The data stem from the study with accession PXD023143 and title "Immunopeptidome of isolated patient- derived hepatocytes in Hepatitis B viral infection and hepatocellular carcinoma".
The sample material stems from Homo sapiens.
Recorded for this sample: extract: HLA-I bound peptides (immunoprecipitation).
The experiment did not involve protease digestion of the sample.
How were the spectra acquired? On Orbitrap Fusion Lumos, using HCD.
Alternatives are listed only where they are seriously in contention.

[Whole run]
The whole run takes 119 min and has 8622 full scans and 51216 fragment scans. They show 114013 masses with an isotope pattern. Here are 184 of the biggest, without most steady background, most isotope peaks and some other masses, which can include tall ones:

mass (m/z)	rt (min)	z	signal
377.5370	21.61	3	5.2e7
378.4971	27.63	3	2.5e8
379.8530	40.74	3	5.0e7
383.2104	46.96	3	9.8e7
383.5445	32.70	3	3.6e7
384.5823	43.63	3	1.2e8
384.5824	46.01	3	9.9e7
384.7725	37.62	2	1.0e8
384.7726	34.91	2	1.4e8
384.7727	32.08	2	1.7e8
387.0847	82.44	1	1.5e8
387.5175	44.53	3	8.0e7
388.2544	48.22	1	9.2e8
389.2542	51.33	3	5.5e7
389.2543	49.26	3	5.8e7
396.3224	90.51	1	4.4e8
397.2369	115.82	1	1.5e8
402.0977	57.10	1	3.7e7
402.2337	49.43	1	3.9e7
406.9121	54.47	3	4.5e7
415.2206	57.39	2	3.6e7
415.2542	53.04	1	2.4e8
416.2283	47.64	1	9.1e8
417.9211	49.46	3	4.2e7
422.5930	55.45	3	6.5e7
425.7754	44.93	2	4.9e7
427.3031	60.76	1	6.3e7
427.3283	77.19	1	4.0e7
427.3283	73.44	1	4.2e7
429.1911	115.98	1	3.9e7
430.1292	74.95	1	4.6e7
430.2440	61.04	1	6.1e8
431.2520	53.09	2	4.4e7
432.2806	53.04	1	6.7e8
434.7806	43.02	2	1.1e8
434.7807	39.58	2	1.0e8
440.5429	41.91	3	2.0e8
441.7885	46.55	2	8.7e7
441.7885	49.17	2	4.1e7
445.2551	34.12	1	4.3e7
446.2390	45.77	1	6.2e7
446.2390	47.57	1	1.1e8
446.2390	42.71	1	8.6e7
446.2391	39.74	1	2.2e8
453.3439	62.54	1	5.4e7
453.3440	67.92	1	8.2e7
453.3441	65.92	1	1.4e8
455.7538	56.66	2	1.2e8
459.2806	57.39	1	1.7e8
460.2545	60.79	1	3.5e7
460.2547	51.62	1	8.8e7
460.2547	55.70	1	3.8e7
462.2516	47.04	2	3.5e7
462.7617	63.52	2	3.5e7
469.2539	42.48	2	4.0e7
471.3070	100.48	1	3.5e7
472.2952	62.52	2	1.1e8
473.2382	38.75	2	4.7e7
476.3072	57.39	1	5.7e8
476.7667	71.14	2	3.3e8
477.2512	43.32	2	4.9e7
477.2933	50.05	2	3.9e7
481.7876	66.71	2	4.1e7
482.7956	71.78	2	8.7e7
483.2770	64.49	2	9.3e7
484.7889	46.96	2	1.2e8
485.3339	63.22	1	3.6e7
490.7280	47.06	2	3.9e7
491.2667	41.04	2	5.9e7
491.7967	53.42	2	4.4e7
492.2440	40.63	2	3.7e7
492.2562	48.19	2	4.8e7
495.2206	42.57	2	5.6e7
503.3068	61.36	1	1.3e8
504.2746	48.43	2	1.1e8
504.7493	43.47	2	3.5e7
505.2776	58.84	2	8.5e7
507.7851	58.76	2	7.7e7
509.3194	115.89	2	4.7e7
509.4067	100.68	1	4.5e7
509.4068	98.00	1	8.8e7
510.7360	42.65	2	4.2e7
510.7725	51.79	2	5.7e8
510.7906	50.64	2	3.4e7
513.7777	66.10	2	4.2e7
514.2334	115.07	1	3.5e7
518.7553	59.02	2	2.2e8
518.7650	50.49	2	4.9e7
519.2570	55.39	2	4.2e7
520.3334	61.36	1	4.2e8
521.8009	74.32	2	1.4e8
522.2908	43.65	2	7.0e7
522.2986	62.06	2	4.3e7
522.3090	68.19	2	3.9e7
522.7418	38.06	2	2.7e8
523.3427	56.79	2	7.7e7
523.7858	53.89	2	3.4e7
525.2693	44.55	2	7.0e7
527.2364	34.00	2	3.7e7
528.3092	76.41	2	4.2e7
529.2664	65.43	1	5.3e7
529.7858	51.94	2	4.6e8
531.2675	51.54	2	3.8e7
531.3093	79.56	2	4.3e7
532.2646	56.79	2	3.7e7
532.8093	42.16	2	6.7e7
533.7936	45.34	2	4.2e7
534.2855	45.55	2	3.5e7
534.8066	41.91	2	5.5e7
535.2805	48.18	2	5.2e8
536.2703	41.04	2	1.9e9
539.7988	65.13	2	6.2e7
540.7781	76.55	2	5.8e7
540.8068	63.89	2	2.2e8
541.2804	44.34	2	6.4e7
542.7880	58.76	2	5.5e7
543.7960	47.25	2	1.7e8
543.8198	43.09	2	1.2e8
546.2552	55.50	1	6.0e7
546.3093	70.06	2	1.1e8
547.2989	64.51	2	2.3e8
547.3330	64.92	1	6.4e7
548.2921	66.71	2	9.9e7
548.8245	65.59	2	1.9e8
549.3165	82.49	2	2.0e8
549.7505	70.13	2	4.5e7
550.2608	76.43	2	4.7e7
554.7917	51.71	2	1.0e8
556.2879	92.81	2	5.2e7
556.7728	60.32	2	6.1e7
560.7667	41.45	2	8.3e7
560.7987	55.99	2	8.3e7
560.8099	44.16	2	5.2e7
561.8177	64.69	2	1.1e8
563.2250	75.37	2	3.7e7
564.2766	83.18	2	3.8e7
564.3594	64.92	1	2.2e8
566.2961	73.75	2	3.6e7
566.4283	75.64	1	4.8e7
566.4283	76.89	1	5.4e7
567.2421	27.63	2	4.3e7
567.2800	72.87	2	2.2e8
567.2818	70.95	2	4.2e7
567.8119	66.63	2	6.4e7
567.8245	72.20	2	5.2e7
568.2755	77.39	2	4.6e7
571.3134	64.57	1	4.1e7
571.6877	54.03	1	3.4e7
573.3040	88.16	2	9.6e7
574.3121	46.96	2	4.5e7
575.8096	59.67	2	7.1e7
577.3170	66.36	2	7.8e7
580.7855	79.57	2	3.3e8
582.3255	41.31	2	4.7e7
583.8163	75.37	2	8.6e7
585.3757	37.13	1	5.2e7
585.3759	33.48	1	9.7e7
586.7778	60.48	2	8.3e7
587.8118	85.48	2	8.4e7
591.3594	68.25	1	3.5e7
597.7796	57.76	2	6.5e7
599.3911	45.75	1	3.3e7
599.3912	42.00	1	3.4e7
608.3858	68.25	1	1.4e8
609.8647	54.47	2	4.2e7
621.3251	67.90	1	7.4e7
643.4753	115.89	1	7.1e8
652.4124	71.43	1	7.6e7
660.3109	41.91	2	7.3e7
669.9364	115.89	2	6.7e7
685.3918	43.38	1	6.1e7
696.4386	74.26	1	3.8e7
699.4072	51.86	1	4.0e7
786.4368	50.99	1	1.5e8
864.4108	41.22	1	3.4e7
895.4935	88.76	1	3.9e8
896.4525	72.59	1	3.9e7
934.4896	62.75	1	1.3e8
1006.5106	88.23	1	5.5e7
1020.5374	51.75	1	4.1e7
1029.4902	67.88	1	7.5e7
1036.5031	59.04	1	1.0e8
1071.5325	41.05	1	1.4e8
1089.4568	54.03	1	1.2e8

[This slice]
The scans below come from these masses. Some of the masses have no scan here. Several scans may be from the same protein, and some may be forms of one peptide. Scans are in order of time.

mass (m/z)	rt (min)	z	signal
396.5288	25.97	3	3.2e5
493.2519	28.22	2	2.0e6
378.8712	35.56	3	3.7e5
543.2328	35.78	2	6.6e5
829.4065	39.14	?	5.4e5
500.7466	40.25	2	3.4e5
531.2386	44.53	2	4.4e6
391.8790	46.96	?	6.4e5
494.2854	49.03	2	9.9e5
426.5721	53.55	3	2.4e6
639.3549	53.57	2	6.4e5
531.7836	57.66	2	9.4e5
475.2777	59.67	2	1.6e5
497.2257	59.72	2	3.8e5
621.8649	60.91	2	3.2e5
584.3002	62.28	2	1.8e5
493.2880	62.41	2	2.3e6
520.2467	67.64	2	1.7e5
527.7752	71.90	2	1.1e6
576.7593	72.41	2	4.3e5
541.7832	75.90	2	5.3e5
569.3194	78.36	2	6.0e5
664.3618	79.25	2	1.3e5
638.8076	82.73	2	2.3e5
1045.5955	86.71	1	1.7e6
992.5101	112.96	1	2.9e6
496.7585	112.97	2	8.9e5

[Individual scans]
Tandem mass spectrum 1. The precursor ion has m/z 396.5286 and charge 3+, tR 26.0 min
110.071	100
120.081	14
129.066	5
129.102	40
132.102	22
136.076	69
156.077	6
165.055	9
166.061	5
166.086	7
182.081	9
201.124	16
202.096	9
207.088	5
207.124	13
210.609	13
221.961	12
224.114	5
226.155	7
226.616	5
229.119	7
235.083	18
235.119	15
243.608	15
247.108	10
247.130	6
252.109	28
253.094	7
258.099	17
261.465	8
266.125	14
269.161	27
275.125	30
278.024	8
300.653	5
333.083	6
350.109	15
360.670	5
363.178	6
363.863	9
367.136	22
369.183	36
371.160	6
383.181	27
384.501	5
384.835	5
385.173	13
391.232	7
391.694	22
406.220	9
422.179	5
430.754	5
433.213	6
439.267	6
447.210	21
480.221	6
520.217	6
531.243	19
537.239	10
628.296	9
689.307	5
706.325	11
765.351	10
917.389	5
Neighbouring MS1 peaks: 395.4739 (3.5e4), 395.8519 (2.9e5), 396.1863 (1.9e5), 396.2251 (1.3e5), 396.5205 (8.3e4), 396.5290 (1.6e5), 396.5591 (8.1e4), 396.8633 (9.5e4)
Possible identities:
1. HHQQPHQYL: 99%
Source protein: FMR1-interacting protein NUFIP2 (NUFIP2, Q7Z417)
Ion assignments: immonium H = 110.071, y1 = 132.102, immonium Y = 136.076, b3 2+ = 202.096, a2 = 247.130, b4 2+ = 266.125, b2 = 275.125, internal QPH = 363.178, b6 2+ = 383.181, b3-H2O = 385.173, b7 2+ = 447.210, b4 = 531.243, b5 = 628.296, b6 = 765.351
Looks chimeric with: NHDLGENHHL, charge 3, m/z 395.85; its peaks: b2 = 252.109, y2 = 269.161, b3 = 367.136, y3 = 406.220, b4 = 480.221, b5 = 537.239, y6 = 706.325, b8 = 917.389

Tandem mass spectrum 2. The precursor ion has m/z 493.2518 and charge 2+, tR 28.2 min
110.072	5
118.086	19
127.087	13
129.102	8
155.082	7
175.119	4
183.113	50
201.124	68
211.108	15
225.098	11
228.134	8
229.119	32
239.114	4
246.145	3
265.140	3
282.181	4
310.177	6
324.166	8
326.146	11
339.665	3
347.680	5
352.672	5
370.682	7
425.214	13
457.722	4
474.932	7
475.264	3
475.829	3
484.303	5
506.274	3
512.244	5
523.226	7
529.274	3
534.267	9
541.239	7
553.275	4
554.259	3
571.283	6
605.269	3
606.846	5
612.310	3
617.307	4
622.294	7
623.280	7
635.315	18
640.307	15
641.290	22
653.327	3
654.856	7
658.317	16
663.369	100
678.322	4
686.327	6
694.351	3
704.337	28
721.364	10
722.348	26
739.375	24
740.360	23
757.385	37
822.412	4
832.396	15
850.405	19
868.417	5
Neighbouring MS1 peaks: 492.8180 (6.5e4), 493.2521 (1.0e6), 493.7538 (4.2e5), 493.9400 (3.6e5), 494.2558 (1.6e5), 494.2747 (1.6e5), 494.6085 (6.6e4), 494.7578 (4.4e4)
Possible identities:
1. EVVSHTSQV: 99%
Source protein: Ubiquitin-conjugating enzyme E2 variant 3 (UEVLD, Q8IX04)
Ion assignments: immonium H = 110.072, y1 = 118.086, a2 = 201.124, b2-H2O = 211.108, internal SH = 225.098, y2-H2O = 228.134, b2 = 229.119, internal HT = 239.114, y2 = 246.145, b3-H2O = 310.177, internal VSH = 324.166, internal SHT = 326.146, b7 2+ = 370.682, internal VSHT = 425.214, b5-H2O = 534.267, y5-H2O = 553.275, y5-NH3 = 554.259, y5 = 571.283, b6-H2O = 635.315, y6-H2O = 640.307, y6-NH3 = 641.290, b6 = 653.327, y6 = 658.317, b7-H2O = 722.348, y7-H2O = 739.375, b7 = 740.360, y7 = 757.385, b8-H2O = 850.405, b8 = 868.417

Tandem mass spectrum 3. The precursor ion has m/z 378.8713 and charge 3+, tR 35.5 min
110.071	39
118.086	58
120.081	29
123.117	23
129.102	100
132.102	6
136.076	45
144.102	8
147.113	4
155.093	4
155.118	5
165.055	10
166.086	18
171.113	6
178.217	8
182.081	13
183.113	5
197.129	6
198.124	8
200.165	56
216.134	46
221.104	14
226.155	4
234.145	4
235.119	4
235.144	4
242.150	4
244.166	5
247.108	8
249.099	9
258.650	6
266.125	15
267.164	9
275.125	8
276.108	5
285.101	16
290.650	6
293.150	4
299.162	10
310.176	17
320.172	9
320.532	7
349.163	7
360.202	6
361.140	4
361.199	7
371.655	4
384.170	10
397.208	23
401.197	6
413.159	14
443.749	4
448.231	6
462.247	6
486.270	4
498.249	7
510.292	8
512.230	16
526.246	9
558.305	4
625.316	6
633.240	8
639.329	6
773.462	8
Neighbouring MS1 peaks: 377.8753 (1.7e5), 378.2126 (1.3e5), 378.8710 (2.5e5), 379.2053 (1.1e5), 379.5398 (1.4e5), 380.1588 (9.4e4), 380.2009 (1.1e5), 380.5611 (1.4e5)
Possible identities:
1. VM(+15.99)HQIISKY: 99%
Source protein: Rho GTPase-activating protein 45 (ARHGAP45, Q92619)
Ion assignments: immonium H = 110.071, immonium Y = 136.076, y1 = 182.081, b2-CH4SO = 183.113, b2 = 247.108, y2-NH3 = 293.150, y2 = 310.176, b3-CH4SO = 320.172, b3 = 384.170, y3 = 397.208, internal M(+15.99)HQ = 413.159, b4-CH4SO = 448.231, y4 = 510.292, b4 = 512.230, internal M(+15.99)HQI = 526.246, b5 = 625.316

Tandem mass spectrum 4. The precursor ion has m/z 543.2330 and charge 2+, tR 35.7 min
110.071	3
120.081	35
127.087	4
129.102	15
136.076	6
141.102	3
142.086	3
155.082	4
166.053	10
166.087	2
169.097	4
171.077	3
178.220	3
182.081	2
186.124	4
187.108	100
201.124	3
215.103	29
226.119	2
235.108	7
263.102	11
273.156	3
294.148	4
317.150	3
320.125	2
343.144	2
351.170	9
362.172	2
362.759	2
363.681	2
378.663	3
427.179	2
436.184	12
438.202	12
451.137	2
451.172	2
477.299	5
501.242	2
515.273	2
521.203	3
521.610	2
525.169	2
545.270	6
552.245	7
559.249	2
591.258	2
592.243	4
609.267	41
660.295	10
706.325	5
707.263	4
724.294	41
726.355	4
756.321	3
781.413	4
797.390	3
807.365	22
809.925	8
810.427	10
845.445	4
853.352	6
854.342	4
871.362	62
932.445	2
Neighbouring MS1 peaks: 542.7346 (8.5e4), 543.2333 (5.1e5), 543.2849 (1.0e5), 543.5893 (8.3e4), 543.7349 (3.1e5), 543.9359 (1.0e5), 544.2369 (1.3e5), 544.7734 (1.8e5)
Possible identities:
1. DVFDGNSGKM(+15.99): 99%
Source protein: DNA damage-binding protein 2 (DDB2, Q92466)
Ion assignments: immonium F = 120.081, y1 = 166.053, internal GK = 186.124, a2 = 187.108, b2 = 215.103, internal FD-CO = 235.108, internal FD = 263.102, internal SGK = 273.156, y2 = 294.148, internal FDG = 320.125, y3 = 351.170, b3 = 362.172, y8-H2O 2+ = 427.179, y8 2+ = 436.184, y4 = 438.202, y6-CH4SO = 545.270, y5 = 552.245, y6-H2O = 591.258, y6-NH3 = 592.243, y6 = 609.267, y7-CH4SO = 660.295, y7-NH3 = 707.263, y7 = 724.294, y8-CH4SO = 807.365, y8-H2O = 853.352, y8-NH3 = 854.342, y8 = 871.362

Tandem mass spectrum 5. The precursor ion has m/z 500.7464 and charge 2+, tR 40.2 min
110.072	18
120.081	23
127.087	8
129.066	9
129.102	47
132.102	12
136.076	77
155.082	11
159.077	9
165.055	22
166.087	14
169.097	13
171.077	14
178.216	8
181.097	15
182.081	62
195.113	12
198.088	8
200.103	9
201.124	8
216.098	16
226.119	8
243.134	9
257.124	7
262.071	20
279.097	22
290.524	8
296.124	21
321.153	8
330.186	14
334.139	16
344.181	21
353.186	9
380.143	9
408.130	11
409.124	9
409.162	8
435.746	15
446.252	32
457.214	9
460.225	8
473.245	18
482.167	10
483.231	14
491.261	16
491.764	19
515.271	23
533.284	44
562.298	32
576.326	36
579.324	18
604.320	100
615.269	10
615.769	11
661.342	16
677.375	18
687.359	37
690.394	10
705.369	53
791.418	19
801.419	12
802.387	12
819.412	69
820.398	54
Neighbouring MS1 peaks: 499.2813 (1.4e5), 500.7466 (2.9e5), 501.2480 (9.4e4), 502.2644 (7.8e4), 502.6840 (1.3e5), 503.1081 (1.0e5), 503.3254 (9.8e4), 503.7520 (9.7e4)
Possible identities:
1. RAFASATNY: 99%
Source protein: Zinc finger protein 143 (ZNF143, P52747)
Ion assignments: immonium F = 120.081, immonium Y = 136.076, internal AS = 159.077, y1 = 182.081, internal TN-H2O = 198.088, internal TN = 216.098, y2-NH3 = 279.097, y2 = 296.124, b7-H2O 2+ = 344.181, b7 2+ = 353.186, y3-NH3 = 380.143, b4 = 446.252, b5-H2O = 515.271, b5 = 533.284, a6 = 576.326, b6 = 604.320, a7 = 677.375, b7-H2O = 687.359, b7 = 705.369, a8 = 791.418, b8-NH3 = 802.387, b8 = 819.412

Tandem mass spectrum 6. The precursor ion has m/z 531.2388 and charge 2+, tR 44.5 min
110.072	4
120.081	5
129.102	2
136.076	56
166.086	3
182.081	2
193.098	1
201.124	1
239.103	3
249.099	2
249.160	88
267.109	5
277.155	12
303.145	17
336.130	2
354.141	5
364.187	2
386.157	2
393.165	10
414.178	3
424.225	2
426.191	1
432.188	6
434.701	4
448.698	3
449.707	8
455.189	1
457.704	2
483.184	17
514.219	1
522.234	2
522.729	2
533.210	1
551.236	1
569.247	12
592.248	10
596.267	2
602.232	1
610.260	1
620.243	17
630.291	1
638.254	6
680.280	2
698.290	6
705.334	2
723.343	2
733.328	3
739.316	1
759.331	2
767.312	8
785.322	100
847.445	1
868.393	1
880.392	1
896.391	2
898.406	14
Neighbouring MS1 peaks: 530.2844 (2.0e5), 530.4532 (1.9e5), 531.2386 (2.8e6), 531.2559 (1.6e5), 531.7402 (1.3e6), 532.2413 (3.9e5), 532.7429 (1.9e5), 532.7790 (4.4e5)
Possible identities:
1. YISEHEHF: 99%
Source protein: Putative lipid scramblase CLPTM1 (CLPTM1, O96005)
Ion assignments: immonium H = 110.072, immonium F = 120.081, immonium Y = 136.076, y1 = 166.086, internal IS = 201.124, internal EH-H2O = 249.099, a2 = 249.160, internal EH = 267.109, b2 = 277.155, y2 = 303.145, internal SEH-H2O = 336.130, internal SEH = 354.141, b3 = 364.187, y6 2+ = 393.165, y3-H2O = 414.178, y3 = 432.188, b7 2+ = 448.698, y7 2+ = 449.707, internal SEHE = 483.184, precursor-H2O 2+ = 522.234, precursor-NH3 2+ = 522.729, internal EHEH = 533.210, y4-H2O = 551.236, y4 = 569.247, b5 = 630.291, y5-H2O = 680.280, y5 = 698.290, b6 = 759.331, y6-H2O = 767.312, y6 = 785.322, a7 = 868.393, y7-H2O = 880.392, b7 = 896.391, y7 = 898.406

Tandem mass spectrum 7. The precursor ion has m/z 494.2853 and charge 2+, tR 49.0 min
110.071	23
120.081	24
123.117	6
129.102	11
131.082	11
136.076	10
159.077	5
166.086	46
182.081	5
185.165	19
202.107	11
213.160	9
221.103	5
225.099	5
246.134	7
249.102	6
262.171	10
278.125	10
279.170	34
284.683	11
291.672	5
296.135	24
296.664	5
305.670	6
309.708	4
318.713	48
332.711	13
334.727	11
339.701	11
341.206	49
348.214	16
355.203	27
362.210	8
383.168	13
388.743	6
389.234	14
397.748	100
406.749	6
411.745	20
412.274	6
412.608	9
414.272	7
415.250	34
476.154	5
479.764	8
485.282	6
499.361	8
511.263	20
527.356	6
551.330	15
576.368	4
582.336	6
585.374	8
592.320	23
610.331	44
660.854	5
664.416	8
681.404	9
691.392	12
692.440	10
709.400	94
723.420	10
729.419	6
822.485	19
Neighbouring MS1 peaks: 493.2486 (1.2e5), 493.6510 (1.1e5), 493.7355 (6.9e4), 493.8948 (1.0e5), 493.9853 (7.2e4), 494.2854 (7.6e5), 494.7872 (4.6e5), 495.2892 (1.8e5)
Possible identities:
1. SAHSKVVIF: 99%
Source protein: Ubiquitin-conjugating enzyme E2 variant 3 (UEVLD, Q8IX04)
Ion assignments: immonium H = 110.071, immonium F = 120.081, a2 = 131.082, b2 = 159.077, y1 = 166.086, internal VI-CO = 185.165, internal VI = 213.160, internal HS = 225.099, b3-H2O = 278.125, y2 = 279.170, b3 = 296.135, b6-H2O 2+ = 296.664, b6 2+ = 305.670, b7 2+ = 355.203, b4 = 383.168, b8 2+ = 411.745, internal SKVV = 414.272, y7 2+ = 415.250, precursor-H2O 2+ = 485.282, b5 = 511.263, a6 = 582.336, b6-H2O = 592.320, b6 = 610.331, a7 = 681.404, b7-H2O = 691.392, y6 = 692.440, b7 = 709.400, b8 = 822.485

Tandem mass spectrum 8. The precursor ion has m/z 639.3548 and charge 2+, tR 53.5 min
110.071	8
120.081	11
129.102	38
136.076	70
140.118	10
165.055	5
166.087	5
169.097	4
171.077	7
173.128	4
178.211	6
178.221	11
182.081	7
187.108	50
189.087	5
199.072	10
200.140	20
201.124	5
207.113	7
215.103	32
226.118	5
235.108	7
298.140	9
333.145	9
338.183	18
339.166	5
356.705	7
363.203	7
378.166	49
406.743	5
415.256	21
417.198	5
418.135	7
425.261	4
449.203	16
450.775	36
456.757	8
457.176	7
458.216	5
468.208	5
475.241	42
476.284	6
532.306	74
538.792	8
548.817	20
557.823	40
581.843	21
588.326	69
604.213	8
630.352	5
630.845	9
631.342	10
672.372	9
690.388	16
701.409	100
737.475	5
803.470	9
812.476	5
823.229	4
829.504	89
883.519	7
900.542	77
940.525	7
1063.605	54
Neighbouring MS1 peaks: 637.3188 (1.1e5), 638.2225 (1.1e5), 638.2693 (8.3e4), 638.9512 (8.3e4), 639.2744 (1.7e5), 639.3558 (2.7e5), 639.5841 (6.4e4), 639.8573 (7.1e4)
Possible identities:
1. DVYAKLLHRY: 99%
Source protein: F-box only protein 31 (FBXO31, Q5XUX0)
Ion assignments: immonium H = 110.071, immonium Y = 136.076, y1 = 182.081, a2 = 187.108, internal AK = 200.140, internal YA-CO = 207.113, b2 = 215.103, internal YA = 235.108, y2 = 338.183, internal YAK = 363.203, b3 = 378.166, y6-NH3 2+ = 406.743, y6 2+ = 415.256, b4 = 449.203, y7 2+ = 450.775, y3-NH3 = 458.216, y3 = 475.241, internal YAKL = 476.284, y8 2+ = 532.306, b9 2+ = 548.817, y9 2+ = 581.843, y4 = 588.326, precursor-H2O 2+ = 630.352, precursor-NH3 2+ = 630.845, precursor-NH3 2+ 13C = 631.342, b6-H2O = 672.372, b6 = 690.388, y5 = 701.409, b7 = 803.470, y6-NH3 = 812.476, y6 = 829.504, y7-NH3 = 883.519, y7 = 900.542, b8 = 940.525, y8 = 1063.605

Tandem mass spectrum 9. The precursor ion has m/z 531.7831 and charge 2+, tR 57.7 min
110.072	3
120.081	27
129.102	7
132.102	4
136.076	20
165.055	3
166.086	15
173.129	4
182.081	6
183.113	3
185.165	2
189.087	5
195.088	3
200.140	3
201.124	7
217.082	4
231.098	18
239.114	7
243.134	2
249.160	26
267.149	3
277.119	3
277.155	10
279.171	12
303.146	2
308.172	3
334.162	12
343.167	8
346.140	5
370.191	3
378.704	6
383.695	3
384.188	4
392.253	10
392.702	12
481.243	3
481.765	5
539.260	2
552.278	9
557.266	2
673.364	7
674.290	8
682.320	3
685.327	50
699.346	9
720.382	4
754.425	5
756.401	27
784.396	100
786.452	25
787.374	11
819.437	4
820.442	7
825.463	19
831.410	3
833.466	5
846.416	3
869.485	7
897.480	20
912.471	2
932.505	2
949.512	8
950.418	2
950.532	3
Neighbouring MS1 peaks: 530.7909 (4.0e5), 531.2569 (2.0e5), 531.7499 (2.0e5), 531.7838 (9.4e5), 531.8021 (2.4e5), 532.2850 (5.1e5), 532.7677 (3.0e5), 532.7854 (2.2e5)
Possible identities:
1. SREPSQVIF: 90%
Source protein: von Hippel-Lindau disease tumor suppressor (VHL, P40337)
Ion assignments: immonium F = 120.081, y1 = 166.086, y2 = 279.171, b6-H2O 2+ = 334.162, b6 2+ = 343.167, b7-H2O 2+ = 383.695, b7-NH3 2+ = 384.188, b7 2+ = 392.702, b5-H2O = 539.260, b5 = 557.266, b6 = 685.327, a7 = 756.401, b7 = 784.396, a8 = 869.485, b8 = 897.480

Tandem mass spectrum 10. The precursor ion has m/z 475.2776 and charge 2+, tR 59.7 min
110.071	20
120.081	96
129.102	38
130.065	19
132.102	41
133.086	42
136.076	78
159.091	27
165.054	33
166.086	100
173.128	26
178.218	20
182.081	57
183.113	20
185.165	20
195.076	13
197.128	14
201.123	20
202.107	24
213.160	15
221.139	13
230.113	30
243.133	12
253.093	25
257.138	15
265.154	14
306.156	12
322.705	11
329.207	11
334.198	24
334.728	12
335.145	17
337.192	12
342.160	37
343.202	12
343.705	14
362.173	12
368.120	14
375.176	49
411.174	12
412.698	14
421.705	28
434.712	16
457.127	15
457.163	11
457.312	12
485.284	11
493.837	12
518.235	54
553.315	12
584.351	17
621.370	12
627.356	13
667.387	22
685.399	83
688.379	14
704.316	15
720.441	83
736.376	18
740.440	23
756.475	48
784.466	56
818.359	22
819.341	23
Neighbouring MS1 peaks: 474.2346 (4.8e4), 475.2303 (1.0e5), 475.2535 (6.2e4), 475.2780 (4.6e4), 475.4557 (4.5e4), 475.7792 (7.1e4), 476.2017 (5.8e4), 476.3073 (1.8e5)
Possible identities:
1. TQVRVTVF: 99%
Source protein: Integrin alpha-6 (ITGA6, P23229)
Ion assignments: immonium F = 120.081, y1 = 166.086, b2 = 230.113, y2 = 265.154, b6-H2O 2+ = 334.198, b6 2+ = 343.202, b4 = 485.284, b5 = 584.351, y5 = 621.370, b6-H2O = 667.387, b6 = 685.399, y6 = 720.441, a7 = 756.475, b7 = 784.466

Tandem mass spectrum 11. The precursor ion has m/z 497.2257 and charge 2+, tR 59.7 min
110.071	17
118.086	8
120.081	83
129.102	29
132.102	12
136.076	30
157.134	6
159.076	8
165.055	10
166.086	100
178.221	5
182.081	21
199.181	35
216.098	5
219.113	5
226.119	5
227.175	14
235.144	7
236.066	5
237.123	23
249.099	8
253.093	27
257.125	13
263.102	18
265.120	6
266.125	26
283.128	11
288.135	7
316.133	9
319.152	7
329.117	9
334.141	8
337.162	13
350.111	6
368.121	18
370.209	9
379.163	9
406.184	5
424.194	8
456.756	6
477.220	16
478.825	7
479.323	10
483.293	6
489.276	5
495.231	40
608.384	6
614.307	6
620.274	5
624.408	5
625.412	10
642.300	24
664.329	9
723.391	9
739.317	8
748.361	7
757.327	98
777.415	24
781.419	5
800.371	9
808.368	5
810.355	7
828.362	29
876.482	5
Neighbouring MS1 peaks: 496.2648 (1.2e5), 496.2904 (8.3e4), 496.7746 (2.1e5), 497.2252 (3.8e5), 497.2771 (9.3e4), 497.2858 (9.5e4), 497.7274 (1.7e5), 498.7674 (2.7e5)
Possible identities:
1. HQASAFDAF: 99%
Source protein: Zinc finger CCHC domain-containing protein 24 (ZCCHC24, Q8N2G6)
Ion assignments: immonium H = 110.071, immonium F = 120.081, internal AS = 159.076, y1 = 166.086, y2-H2O = 219.113, y2 = 237.123, b2-NH3 = 249.099, internal FD = 263.102, b2 = 266.125, b3-H2O = 319.152, y3-H2O = 334.141, b3 = 337.162, b7 2+ = 379.163, b4-H2O = 406.184, b4 = 424.194, b5-H2O = 477.220, b5 = 495.231, a6 = 614.307, b6 = 642.300, b7-H2O = 739.317, b7 = 757.327, a8 = 800.371, b8-H2O = 810.355, b8 = 828.362

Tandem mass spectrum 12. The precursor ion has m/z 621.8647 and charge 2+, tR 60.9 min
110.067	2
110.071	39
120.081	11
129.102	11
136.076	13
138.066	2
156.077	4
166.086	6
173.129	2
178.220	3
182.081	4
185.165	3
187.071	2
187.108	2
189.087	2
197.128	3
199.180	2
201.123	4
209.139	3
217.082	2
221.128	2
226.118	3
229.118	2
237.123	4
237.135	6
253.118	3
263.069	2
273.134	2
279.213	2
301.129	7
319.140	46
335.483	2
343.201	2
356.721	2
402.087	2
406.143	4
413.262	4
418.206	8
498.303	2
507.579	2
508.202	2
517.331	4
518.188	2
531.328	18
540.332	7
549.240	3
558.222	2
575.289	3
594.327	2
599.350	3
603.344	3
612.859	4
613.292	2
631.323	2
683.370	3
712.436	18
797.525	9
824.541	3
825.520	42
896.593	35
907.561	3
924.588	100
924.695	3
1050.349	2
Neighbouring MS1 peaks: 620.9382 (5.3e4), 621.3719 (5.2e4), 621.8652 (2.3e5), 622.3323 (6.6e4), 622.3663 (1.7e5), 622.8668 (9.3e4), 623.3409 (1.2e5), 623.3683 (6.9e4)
Possible identities:
1. RVIETLIVHY: 99%
Source protein: Rho GTPase-activating protein 45 (ARHGAP45, Q92619)
Ion assignments: immonium H = 110.071, immonium Y = 136.076, y1 = 182.081, internal VH-CO = 209.139, internal VH = 237.135, y2-H2O = 301.129, y2 = 319.140, b6 2+ = 356.721, b7 2+ = 413.262, y3 = 418.206, b4 = 498.303, b9 2+ = 531.328, b5 = 599.350, precursor-H2O 2+ = 612.859, b6 = 712.436, a7 = 797.525, b7 = 825.520, a8 = 896.593, b8-NH3 = 907.561, b8 = 924.588

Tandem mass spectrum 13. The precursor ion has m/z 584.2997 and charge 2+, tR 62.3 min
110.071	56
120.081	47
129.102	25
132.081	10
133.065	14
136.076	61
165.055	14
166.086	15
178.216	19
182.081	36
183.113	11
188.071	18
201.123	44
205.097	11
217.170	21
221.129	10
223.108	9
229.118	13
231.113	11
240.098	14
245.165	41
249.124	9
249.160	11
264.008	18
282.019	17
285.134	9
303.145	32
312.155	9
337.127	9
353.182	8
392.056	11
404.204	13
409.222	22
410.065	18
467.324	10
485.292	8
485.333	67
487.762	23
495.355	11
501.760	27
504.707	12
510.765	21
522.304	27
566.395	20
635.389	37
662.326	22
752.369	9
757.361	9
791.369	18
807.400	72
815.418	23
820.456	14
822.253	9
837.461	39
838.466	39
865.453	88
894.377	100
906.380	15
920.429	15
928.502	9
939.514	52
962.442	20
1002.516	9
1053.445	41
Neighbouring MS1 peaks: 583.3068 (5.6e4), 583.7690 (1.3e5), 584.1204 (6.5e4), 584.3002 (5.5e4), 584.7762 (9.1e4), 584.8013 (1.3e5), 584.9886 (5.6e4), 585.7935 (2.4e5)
Possible identities:
1. (-17.03)-QQIGERGIHF: 99%
Source protein: Mediator of RNA polymerase II transcription subunit 25 (MED25, Q71SY5)
Ion assignments: immonium H = 110.071, immonium F = 120.081, y1 = 166.086, b2 = 240.098, y2-H2O = 285.134, y2 = 303.145, b3 = 353.182, b9 2+ = 501.760, b7 = 752.369, y7 = 815.418, a8 = 837.461, a8 13C = 838.466, b8 = 865.453, y8 = 928.502, b9 = 1002.516

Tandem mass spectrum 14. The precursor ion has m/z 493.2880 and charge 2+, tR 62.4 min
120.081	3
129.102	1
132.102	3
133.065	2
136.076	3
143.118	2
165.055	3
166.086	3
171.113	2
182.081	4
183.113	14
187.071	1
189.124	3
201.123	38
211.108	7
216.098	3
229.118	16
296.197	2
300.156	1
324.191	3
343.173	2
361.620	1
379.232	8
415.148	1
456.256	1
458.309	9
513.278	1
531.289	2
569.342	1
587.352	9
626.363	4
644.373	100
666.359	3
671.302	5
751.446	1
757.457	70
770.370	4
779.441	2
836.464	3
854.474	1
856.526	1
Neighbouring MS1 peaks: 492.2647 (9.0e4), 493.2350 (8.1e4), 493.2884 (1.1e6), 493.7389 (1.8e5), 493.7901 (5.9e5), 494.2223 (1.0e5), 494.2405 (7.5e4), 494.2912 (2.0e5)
Possible identities:
1. EVIGERLGI: 99%
Source protein: Glycerol-3-phosphate dehydrogenase [NAD(+)], cytoplasmic (GPD1, P21695)
Ion assignments: y1 = 132.102, y2-H2O = 171.113, internal GE = 187.071, y2 = 189.124, a2 = 201.123, b2-H2O = 211.108, b2 = 229.118, internal IGE = 300.156, b3-H2O = 324.191, internal GER = 343.173, y7 2+ = 379.232, internal IGER = 456.256, y4 = 458.309, y5-H2O = 569.342, y5 = 587.352, y6-H2O = 626.363, y6 = 644.373, b6-H2O = 666.359, y7 = 757.457, b7-H2O = 779.441, b8-H2O = 836.464, b8 = 854.474, y8 = 856.526

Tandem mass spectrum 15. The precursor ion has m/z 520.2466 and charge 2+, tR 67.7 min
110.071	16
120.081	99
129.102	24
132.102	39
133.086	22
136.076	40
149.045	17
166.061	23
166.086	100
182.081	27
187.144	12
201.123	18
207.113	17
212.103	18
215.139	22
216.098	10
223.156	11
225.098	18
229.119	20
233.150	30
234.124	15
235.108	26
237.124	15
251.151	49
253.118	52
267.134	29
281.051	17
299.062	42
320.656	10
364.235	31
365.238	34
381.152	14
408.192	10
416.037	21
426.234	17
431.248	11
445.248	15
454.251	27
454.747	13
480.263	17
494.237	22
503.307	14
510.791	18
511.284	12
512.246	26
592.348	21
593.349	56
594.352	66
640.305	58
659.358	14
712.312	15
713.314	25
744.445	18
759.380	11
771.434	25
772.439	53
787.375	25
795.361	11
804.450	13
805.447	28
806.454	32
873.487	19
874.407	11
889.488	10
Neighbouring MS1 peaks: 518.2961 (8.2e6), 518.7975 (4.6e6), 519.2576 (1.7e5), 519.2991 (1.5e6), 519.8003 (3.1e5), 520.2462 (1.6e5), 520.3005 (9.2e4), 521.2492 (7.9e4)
Possible identities:
1. SHSSIQFSF: 99%
Source protein: Protein DOP1A (DOP1A, Q5JWR5)
Ion assignments: immonium H = 110.071, immonium F = 120.081, y1 = 166.086, b2 = 225.098, y2-H2O = 235.108, y2 = 253.118, b6 2+ = 320.656, b4-H2O = 381.152, b5-H2O = 494.237, b5 = 512.246, b6 = 640.305, a7 = 759.380, b7 = 787.375, b8 = 874.407

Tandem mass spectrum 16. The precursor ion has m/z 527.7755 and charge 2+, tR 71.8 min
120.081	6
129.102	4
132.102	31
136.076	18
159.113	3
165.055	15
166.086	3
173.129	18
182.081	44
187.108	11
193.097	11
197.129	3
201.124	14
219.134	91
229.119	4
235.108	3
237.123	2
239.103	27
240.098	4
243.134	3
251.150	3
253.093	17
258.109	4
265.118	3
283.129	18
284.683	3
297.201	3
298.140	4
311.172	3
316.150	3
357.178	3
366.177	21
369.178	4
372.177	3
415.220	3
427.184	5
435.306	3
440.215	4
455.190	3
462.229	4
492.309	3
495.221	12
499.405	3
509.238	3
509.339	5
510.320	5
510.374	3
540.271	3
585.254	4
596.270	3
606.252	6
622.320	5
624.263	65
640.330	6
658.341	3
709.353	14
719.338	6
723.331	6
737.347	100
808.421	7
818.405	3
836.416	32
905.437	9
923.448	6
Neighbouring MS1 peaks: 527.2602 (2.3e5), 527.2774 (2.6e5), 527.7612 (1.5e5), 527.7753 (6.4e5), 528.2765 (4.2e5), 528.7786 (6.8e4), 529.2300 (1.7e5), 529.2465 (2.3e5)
Possible identities:
1. DHIEELVSL: 99%
Source protein: Vacuolar protein sorting-associated protein 8 homolog (VPS8, Q8N3P4)
Ion assignments: y1 = 132.102, internal VS-CO = 159.113, internal VS = 187.108, y2-H2O = 201.124, y2 = 219.134, internal IE = 243.134, internal HI = 251.150, b2 = 253.093, b3 = 366.177, b6 2+ = 369.178, internal IEE = 372.177, b8 2+ = 462.229, b4 = 495.221, internal HIEE = 509.238, a5 = 596.270, b5-H2O = 606.252, b5 = 624.263, a6 = 709.353, b6-H2O = 719.338, b6 = 737.347, a7 = 808.421, b7-H2O = 818.405, b7 = 836.416, b8-H2O = 905.437, b8 = 923.448

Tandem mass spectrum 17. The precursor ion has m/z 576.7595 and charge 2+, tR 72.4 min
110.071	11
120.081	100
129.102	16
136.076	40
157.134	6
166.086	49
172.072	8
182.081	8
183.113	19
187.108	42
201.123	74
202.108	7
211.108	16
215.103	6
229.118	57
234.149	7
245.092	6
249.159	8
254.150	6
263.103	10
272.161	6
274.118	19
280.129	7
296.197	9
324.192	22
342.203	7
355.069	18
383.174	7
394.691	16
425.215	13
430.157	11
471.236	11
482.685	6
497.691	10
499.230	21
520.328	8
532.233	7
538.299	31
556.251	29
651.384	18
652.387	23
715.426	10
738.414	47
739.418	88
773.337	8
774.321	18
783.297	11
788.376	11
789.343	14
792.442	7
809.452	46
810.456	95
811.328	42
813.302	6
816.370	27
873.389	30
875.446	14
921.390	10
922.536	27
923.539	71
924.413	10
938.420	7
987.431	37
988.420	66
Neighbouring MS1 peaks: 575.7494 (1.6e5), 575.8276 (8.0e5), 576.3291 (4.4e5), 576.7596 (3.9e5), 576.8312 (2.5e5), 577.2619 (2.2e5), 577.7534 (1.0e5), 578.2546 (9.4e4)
Possible identities:
1. DVFHGPYGNF: 99%
Source protein: Divergent protein kinase domain 1A (DIPK1A, Q5T7M9)
Ion assignments: immonium H = 110.071, immonium F = 120.081, immonium Y = 136.076, y1 = 166.086, a2 = 187.108, b2 = 215.103, y2-NH3 = 263.103, y2 = 280.129, a4 = 471.236, b4 = 499.230, b5 = 556.251, y7-NH3 = 774.321, a7 = 788.376, b7 = 816.370, b8 = 873.389, y8-NH3 = 921.390, y8 = 938.420, b9 = 987.431
Looks chimeric with: EVIASIISRY, charge 2, m/z 575.83; its peaks: y1 = 182.081, b2 = 229.118, b3 = 342.203, y3 = 425.215, y4 = 538.299, y5 = 651.384, y6 = 738.414, y7 = 809.452, y8 = 922.536

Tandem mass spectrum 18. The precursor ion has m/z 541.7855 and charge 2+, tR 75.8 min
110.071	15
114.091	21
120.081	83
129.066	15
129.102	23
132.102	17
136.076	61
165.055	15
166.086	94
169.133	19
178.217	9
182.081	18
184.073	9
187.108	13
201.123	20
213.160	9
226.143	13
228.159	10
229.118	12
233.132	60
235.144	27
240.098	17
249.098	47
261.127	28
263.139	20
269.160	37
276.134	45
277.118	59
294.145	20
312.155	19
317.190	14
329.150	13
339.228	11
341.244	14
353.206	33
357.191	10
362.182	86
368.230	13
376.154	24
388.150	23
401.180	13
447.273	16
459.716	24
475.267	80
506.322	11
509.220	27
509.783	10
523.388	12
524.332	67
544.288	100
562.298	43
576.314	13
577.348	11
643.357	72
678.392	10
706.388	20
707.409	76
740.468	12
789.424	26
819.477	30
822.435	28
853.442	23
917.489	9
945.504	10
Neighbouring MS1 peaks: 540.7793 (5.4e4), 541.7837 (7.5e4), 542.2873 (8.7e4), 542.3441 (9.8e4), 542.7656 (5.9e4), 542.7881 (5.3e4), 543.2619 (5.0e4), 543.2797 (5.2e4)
Possible identities:
1. (-17.03)-QHILSVQQF: 99%
Source protein: Multifunctional protein CAD (CAD, P27708)
Ion assignments: immonium H = 110.071, immonium F = 120.081, y1 = 166.086, b2 = 249.098, y2-H2O = 276.134, y2-NH3 = 277.118, y2 = 294.145, b3 = 362.182, a4 = 447.273, b4 = 475.267, b5-H2O = 544.288, b5 = 562.298, b6-H2O = 643.357, b7 = 789.424, b8 = 917.489

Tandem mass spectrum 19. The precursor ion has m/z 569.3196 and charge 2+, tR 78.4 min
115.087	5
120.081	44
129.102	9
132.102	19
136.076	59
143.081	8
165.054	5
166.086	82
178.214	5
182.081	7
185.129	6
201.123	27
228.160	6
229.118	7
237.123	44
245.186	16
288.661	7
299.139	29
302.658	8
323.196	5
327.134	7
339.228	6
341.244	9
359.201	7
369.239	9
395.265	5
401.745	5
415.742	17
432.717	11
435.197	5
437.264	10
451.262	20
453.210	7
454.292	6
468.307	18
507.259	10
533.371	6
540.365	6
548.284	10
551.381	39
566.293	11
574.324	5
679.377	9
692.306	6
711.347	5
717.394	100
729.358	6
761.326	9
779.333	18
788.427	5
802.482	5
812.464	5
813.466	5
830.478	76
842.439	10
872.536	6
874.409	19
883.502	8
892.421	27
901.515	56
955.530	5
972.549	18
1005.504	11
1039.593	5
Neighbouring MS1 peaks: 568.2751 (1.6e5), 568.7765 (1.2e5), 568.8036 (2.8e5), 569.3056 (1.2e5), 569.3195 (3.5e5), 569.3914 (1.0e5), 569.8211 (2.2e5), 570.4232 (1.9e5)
Possible identities:
1. KQYSPLLAAF: 99%
Source protein: eIF5-mimic protein 2 (BZW1, Q7L1Q6)
Ion assignments: internal AA-CO = 115.087, immonium F = 120.081, immonium Y = 136.076, internal AA = 143.081, y1 = 166.086, internal LA = 185.129, y2 = 237.123, b5 2+ = 302.658, b6 2+ = 359.201, internal PLLA = 395.265, b7 2+ = 415.742, b8 2+ = 451.262, b4 = 507.259, b6 = 717.394, a7 = 802.482, b7-H2O = 812.464, b7 = 830.478, b8-H2O = 883.502, b8 = 901.515, b9-NH3 = 955.530, b9 = 972.549

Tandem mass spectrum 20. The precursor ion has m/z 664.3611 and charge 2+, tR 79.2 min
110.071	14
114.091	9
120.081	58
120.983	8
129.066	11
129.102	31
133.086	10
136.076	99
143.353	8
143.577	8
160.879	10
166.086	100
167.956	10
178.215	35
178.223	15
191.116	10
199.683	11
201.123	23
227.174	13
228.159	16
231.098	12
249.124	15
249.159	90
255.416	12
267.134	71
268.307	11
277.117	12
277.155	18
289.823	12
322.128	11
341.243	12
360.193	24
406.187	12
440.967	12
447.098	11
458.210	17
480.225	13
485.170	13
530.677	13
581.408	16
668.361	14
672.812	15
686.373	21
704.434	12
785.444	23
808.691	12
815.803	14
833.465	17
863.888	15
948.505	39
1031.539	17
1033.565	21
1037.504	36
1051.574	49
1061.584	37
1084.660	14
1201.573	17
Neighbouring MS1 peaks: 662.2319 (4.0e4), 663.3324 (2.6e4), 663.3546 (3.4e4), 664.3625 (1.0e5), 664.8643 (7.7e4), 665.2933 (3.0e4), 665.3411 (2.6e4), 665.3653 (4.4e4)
Possible identities:
1. IYTVKVEDLTF: 99%
Source protein: Protein arginine N-methyltransferase 1 (PRMT1, Q99873)
Ion assignments: immonium F = 120.081, immonium Y = 136.076, y1 = 166.086, internal TV = 201.123, y2-H2O = 249.124, a2 = 249.159, y2 = 267.134, b2 = 277.155, b3-H2O = 360.193, b6 = 704.434, b8 = 948.505, y9-H2O = 1033.565, y9 = 1051.574, b9 = 1061.584

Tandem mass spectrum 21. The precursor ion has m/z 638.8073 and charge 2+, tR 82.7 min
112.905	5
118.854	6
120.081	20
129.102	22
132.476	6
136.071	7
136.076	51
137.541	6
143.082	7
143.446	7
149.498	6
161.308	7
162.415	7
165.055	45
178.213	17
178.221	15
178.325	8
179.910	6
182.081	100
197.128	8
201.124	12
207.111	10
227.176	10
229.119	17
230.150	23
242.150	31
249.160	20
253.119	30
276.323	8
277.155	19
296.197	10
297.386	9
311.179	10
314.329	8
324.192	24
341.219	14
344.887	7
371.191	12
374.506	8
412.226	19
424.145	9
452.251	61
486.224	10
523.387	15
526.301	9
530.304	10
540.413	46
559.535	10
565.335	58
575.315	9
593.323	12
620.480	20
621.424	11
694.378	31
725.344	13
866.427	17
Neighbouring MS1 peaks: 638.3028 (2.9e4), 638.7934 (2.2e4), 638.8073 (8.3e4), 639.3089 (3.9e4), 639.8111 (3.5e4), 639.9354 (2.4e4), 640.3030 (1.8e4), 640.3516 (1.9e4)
Possible identities:
1. (-17.03)-QVIQLEDGSAAY: 99%
Source protein: Zinc finger protein 143 (ZNF143, P52747)
Ion assignments: immonium Y = 136.076, y1 = 182.081, y2 = 253.119, a3 = 296.197, b3 = 324.192, internal VIQ = 341.219, internal QLE = 371.191, b4 = 452.251, b5 = 565.335, b6 = 694.378, b8 = 866.427

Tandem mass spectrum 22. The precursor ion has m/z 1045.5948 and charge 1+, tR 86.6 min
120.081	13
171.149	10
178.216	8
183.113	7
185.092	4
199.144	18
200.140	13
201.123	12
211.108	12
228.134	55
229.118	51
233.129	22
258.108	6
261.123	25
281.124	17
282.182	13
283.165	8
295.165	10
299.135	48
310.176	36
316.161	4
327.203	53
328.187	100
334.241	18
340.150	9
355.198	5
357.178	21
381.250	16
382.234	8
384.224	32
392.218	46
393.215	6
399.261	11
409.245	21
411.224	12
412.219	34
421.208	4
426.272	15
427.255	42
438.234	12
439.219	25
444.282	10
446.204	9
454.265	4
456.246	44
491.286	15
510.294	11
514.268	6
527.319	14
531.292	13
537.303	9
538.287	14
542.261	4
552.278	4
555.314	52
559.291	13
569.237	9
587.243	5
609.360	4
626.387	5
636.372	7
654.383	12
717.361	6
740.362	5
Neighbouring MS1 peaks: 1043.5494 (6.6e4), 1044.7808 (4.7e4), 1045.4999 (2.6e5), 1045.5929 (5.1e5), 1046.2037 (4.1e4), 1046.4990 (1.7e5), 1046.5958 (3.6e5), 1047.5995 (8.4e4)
Possible identities:
1. EVVVQVPYL: 99%
Source protein: Rho GTPase-activating protein 45 (ARHGAP45, Q92619)
Ion assignments: a2 = 201.123, b2 = 229.118, y2 = 295.165, internal VVQ = 327.203, b3 = 328.187, y3 = 392.218, a4 = 399.261, b4-H2O = 409.245, internal VVVQ = 426.272, b4 = 427.255, y4 = 491.286, a5 = 527.319, b5-H2O = 537.303, b5-NH3 = 538.287, b5 = 555.314, a6 = 626.387, b6-H2O = 636.372, b6 = 654.383

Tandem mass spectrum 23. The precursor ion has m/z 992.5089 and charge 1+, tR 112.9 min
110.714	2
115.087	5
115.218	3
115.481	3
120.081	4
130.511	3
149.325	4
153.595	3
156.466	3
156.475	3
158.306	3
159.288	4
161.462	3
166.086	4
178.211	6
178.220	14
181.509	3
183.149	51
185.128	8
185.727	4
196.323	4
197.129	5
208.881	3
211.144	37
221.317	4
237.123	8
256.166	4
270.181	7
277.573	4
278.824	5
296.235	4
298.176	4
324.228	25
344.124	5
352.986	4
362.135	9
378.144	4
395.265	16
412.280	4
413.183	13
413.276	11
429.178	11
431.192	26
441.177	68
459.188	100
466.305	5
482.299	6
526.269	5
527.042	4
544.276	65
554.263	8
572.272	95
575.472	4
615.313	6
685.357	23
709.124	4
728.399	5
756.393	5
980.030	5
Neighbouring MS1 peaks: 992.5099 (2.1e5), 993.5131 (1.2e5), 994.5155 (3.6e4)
Against scan 19, the neutral mass is about 145.12 Da lighter. The peaks in common include that scan's y1 and y2. Shifted by that mass: scan 19's b4 to 362.135 (b3 here), b6 to 572.272 (b5 here), b7 to 685.357 (b6 here), b8 to 756.393 (b7 here).
Possible identities:
1. (-17.03)-QYSPLLAAF: 99%
Source protein: eIF5-mimic protein 2 (BZW1, Q7L1Q6)
Ion assignments: immonium F = 120.081, y1 = 166.086, internal PL-CO = 183.149, internal LA = 185.128, internal PL = 211.144, y2 = 237.123, internal LAA = 256.166, internal SPL = 298.176, internal PLL = 324.228, b3 = 362.135, internal PLLA = 395.265, a4 = 431.192, b4-H2O = 441.177, b4 = 459.188, internal PLLAA = 466.305, a5 = 544.276, b5-H2O = 554.263, b5 = 572.272, b6 = 685.357, a7 = 728.399, b7 = 756.393

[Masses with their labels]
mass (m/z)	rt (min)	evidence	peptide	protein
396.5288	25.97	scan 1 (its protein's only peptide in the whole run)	HHQQPHQYL	NUFIP2 (rests on one peptide)
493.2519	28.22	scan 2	EVVSHTSQV	UEVLD
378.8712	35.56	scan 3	VM(+15.99)HQIISKY	ARHGAP45
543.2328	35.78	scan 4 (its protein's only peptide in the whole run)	DVFDGNSGKM(+15.99)	DDB2 (rests on one peptide)
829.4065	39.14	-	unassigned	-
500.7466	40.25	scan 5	RAFASATNY	ZNF143
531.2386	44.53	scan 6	YISEHEHF	CLPTM1
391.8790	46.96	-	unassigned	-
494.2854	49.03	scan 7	SAHSKVVIF	UEVLD
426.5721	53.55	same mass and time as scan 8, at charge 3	DVYAKLLHRY	FBXO31
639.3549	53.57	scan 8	DVYAKLLHRY	FBXO31
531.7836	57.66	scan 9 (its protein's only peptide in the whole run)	SREPSQVIF	VHL (rests on one peptide)
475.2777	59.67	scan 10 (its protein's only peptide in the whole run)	TQVRVTVF	ITGA6 (rests on one peptide)
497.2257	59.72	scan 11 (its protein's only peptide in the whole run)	HQASAFDAF	ZCCHC24 (rests on one peptide)
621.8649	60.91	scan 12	RVIETLIVHY	ARHGAP45
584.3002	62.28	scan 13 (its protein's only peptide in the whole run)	(-17.03)-QQIGERGIHF	MED25 (rests on one peptide)
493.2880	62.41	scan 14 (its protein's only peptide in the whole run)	EVIGERLGI	GPD1 (rests on one peptide)
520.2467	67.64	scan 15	SHSSIQFSF	DOP1A
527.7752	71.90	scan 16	DHIEELVSL	VPS8
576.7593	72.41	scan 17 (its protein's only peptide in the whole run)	DVFHGPYGNF	DIPK1A (rests on one peptide)
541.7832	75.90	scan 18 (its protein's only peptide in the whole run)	(-17.03)-QHILSVQQF	CAD (rests on one peptide)
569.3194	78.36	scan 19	KQYSPLLAAF	BZW1
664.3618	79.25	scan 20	IYTVKVEDLTF	PRMT1
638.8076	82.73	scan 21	(-17.03)-QVIQLEDGSAAY	ZNF143
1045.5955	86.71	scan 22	EVVVQVPYL	ARHGAP45
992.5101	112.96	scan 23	(-17.03)-QYSPLLAAF	BZW1
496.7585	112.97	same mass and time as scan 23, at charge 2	(-17.03)-QYSPLLAAF	BZW1

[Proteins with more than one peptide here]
- Scans 2 and 7: 2 peptides of Ubiquitin-conjugating enzyme E2 variant 3 (UEVLD, Q8IX04). These scans cover residues 243-251 and 362-370 of its 471 residues.
- Scans 3, 12 and 22: 3 peptides of Rho GTPase-activating protein 45 (ARHGAP45, Q92619). These scans cover residues 160-168, 961-970 and 994-1002 of its 1136 residues.
- Scans 5 and 21: 2 peptides of Zinc finger protein 143 (ZNF143, P52747). These scans cover residues 76-87 and 366-374 of its 638 residues.
- Scans 19 and 23: 2 peptides of eIF5-mimic protein 2 (BZW1, Q7L1Q6). These scans cover residues 322-331 of its 419 residues.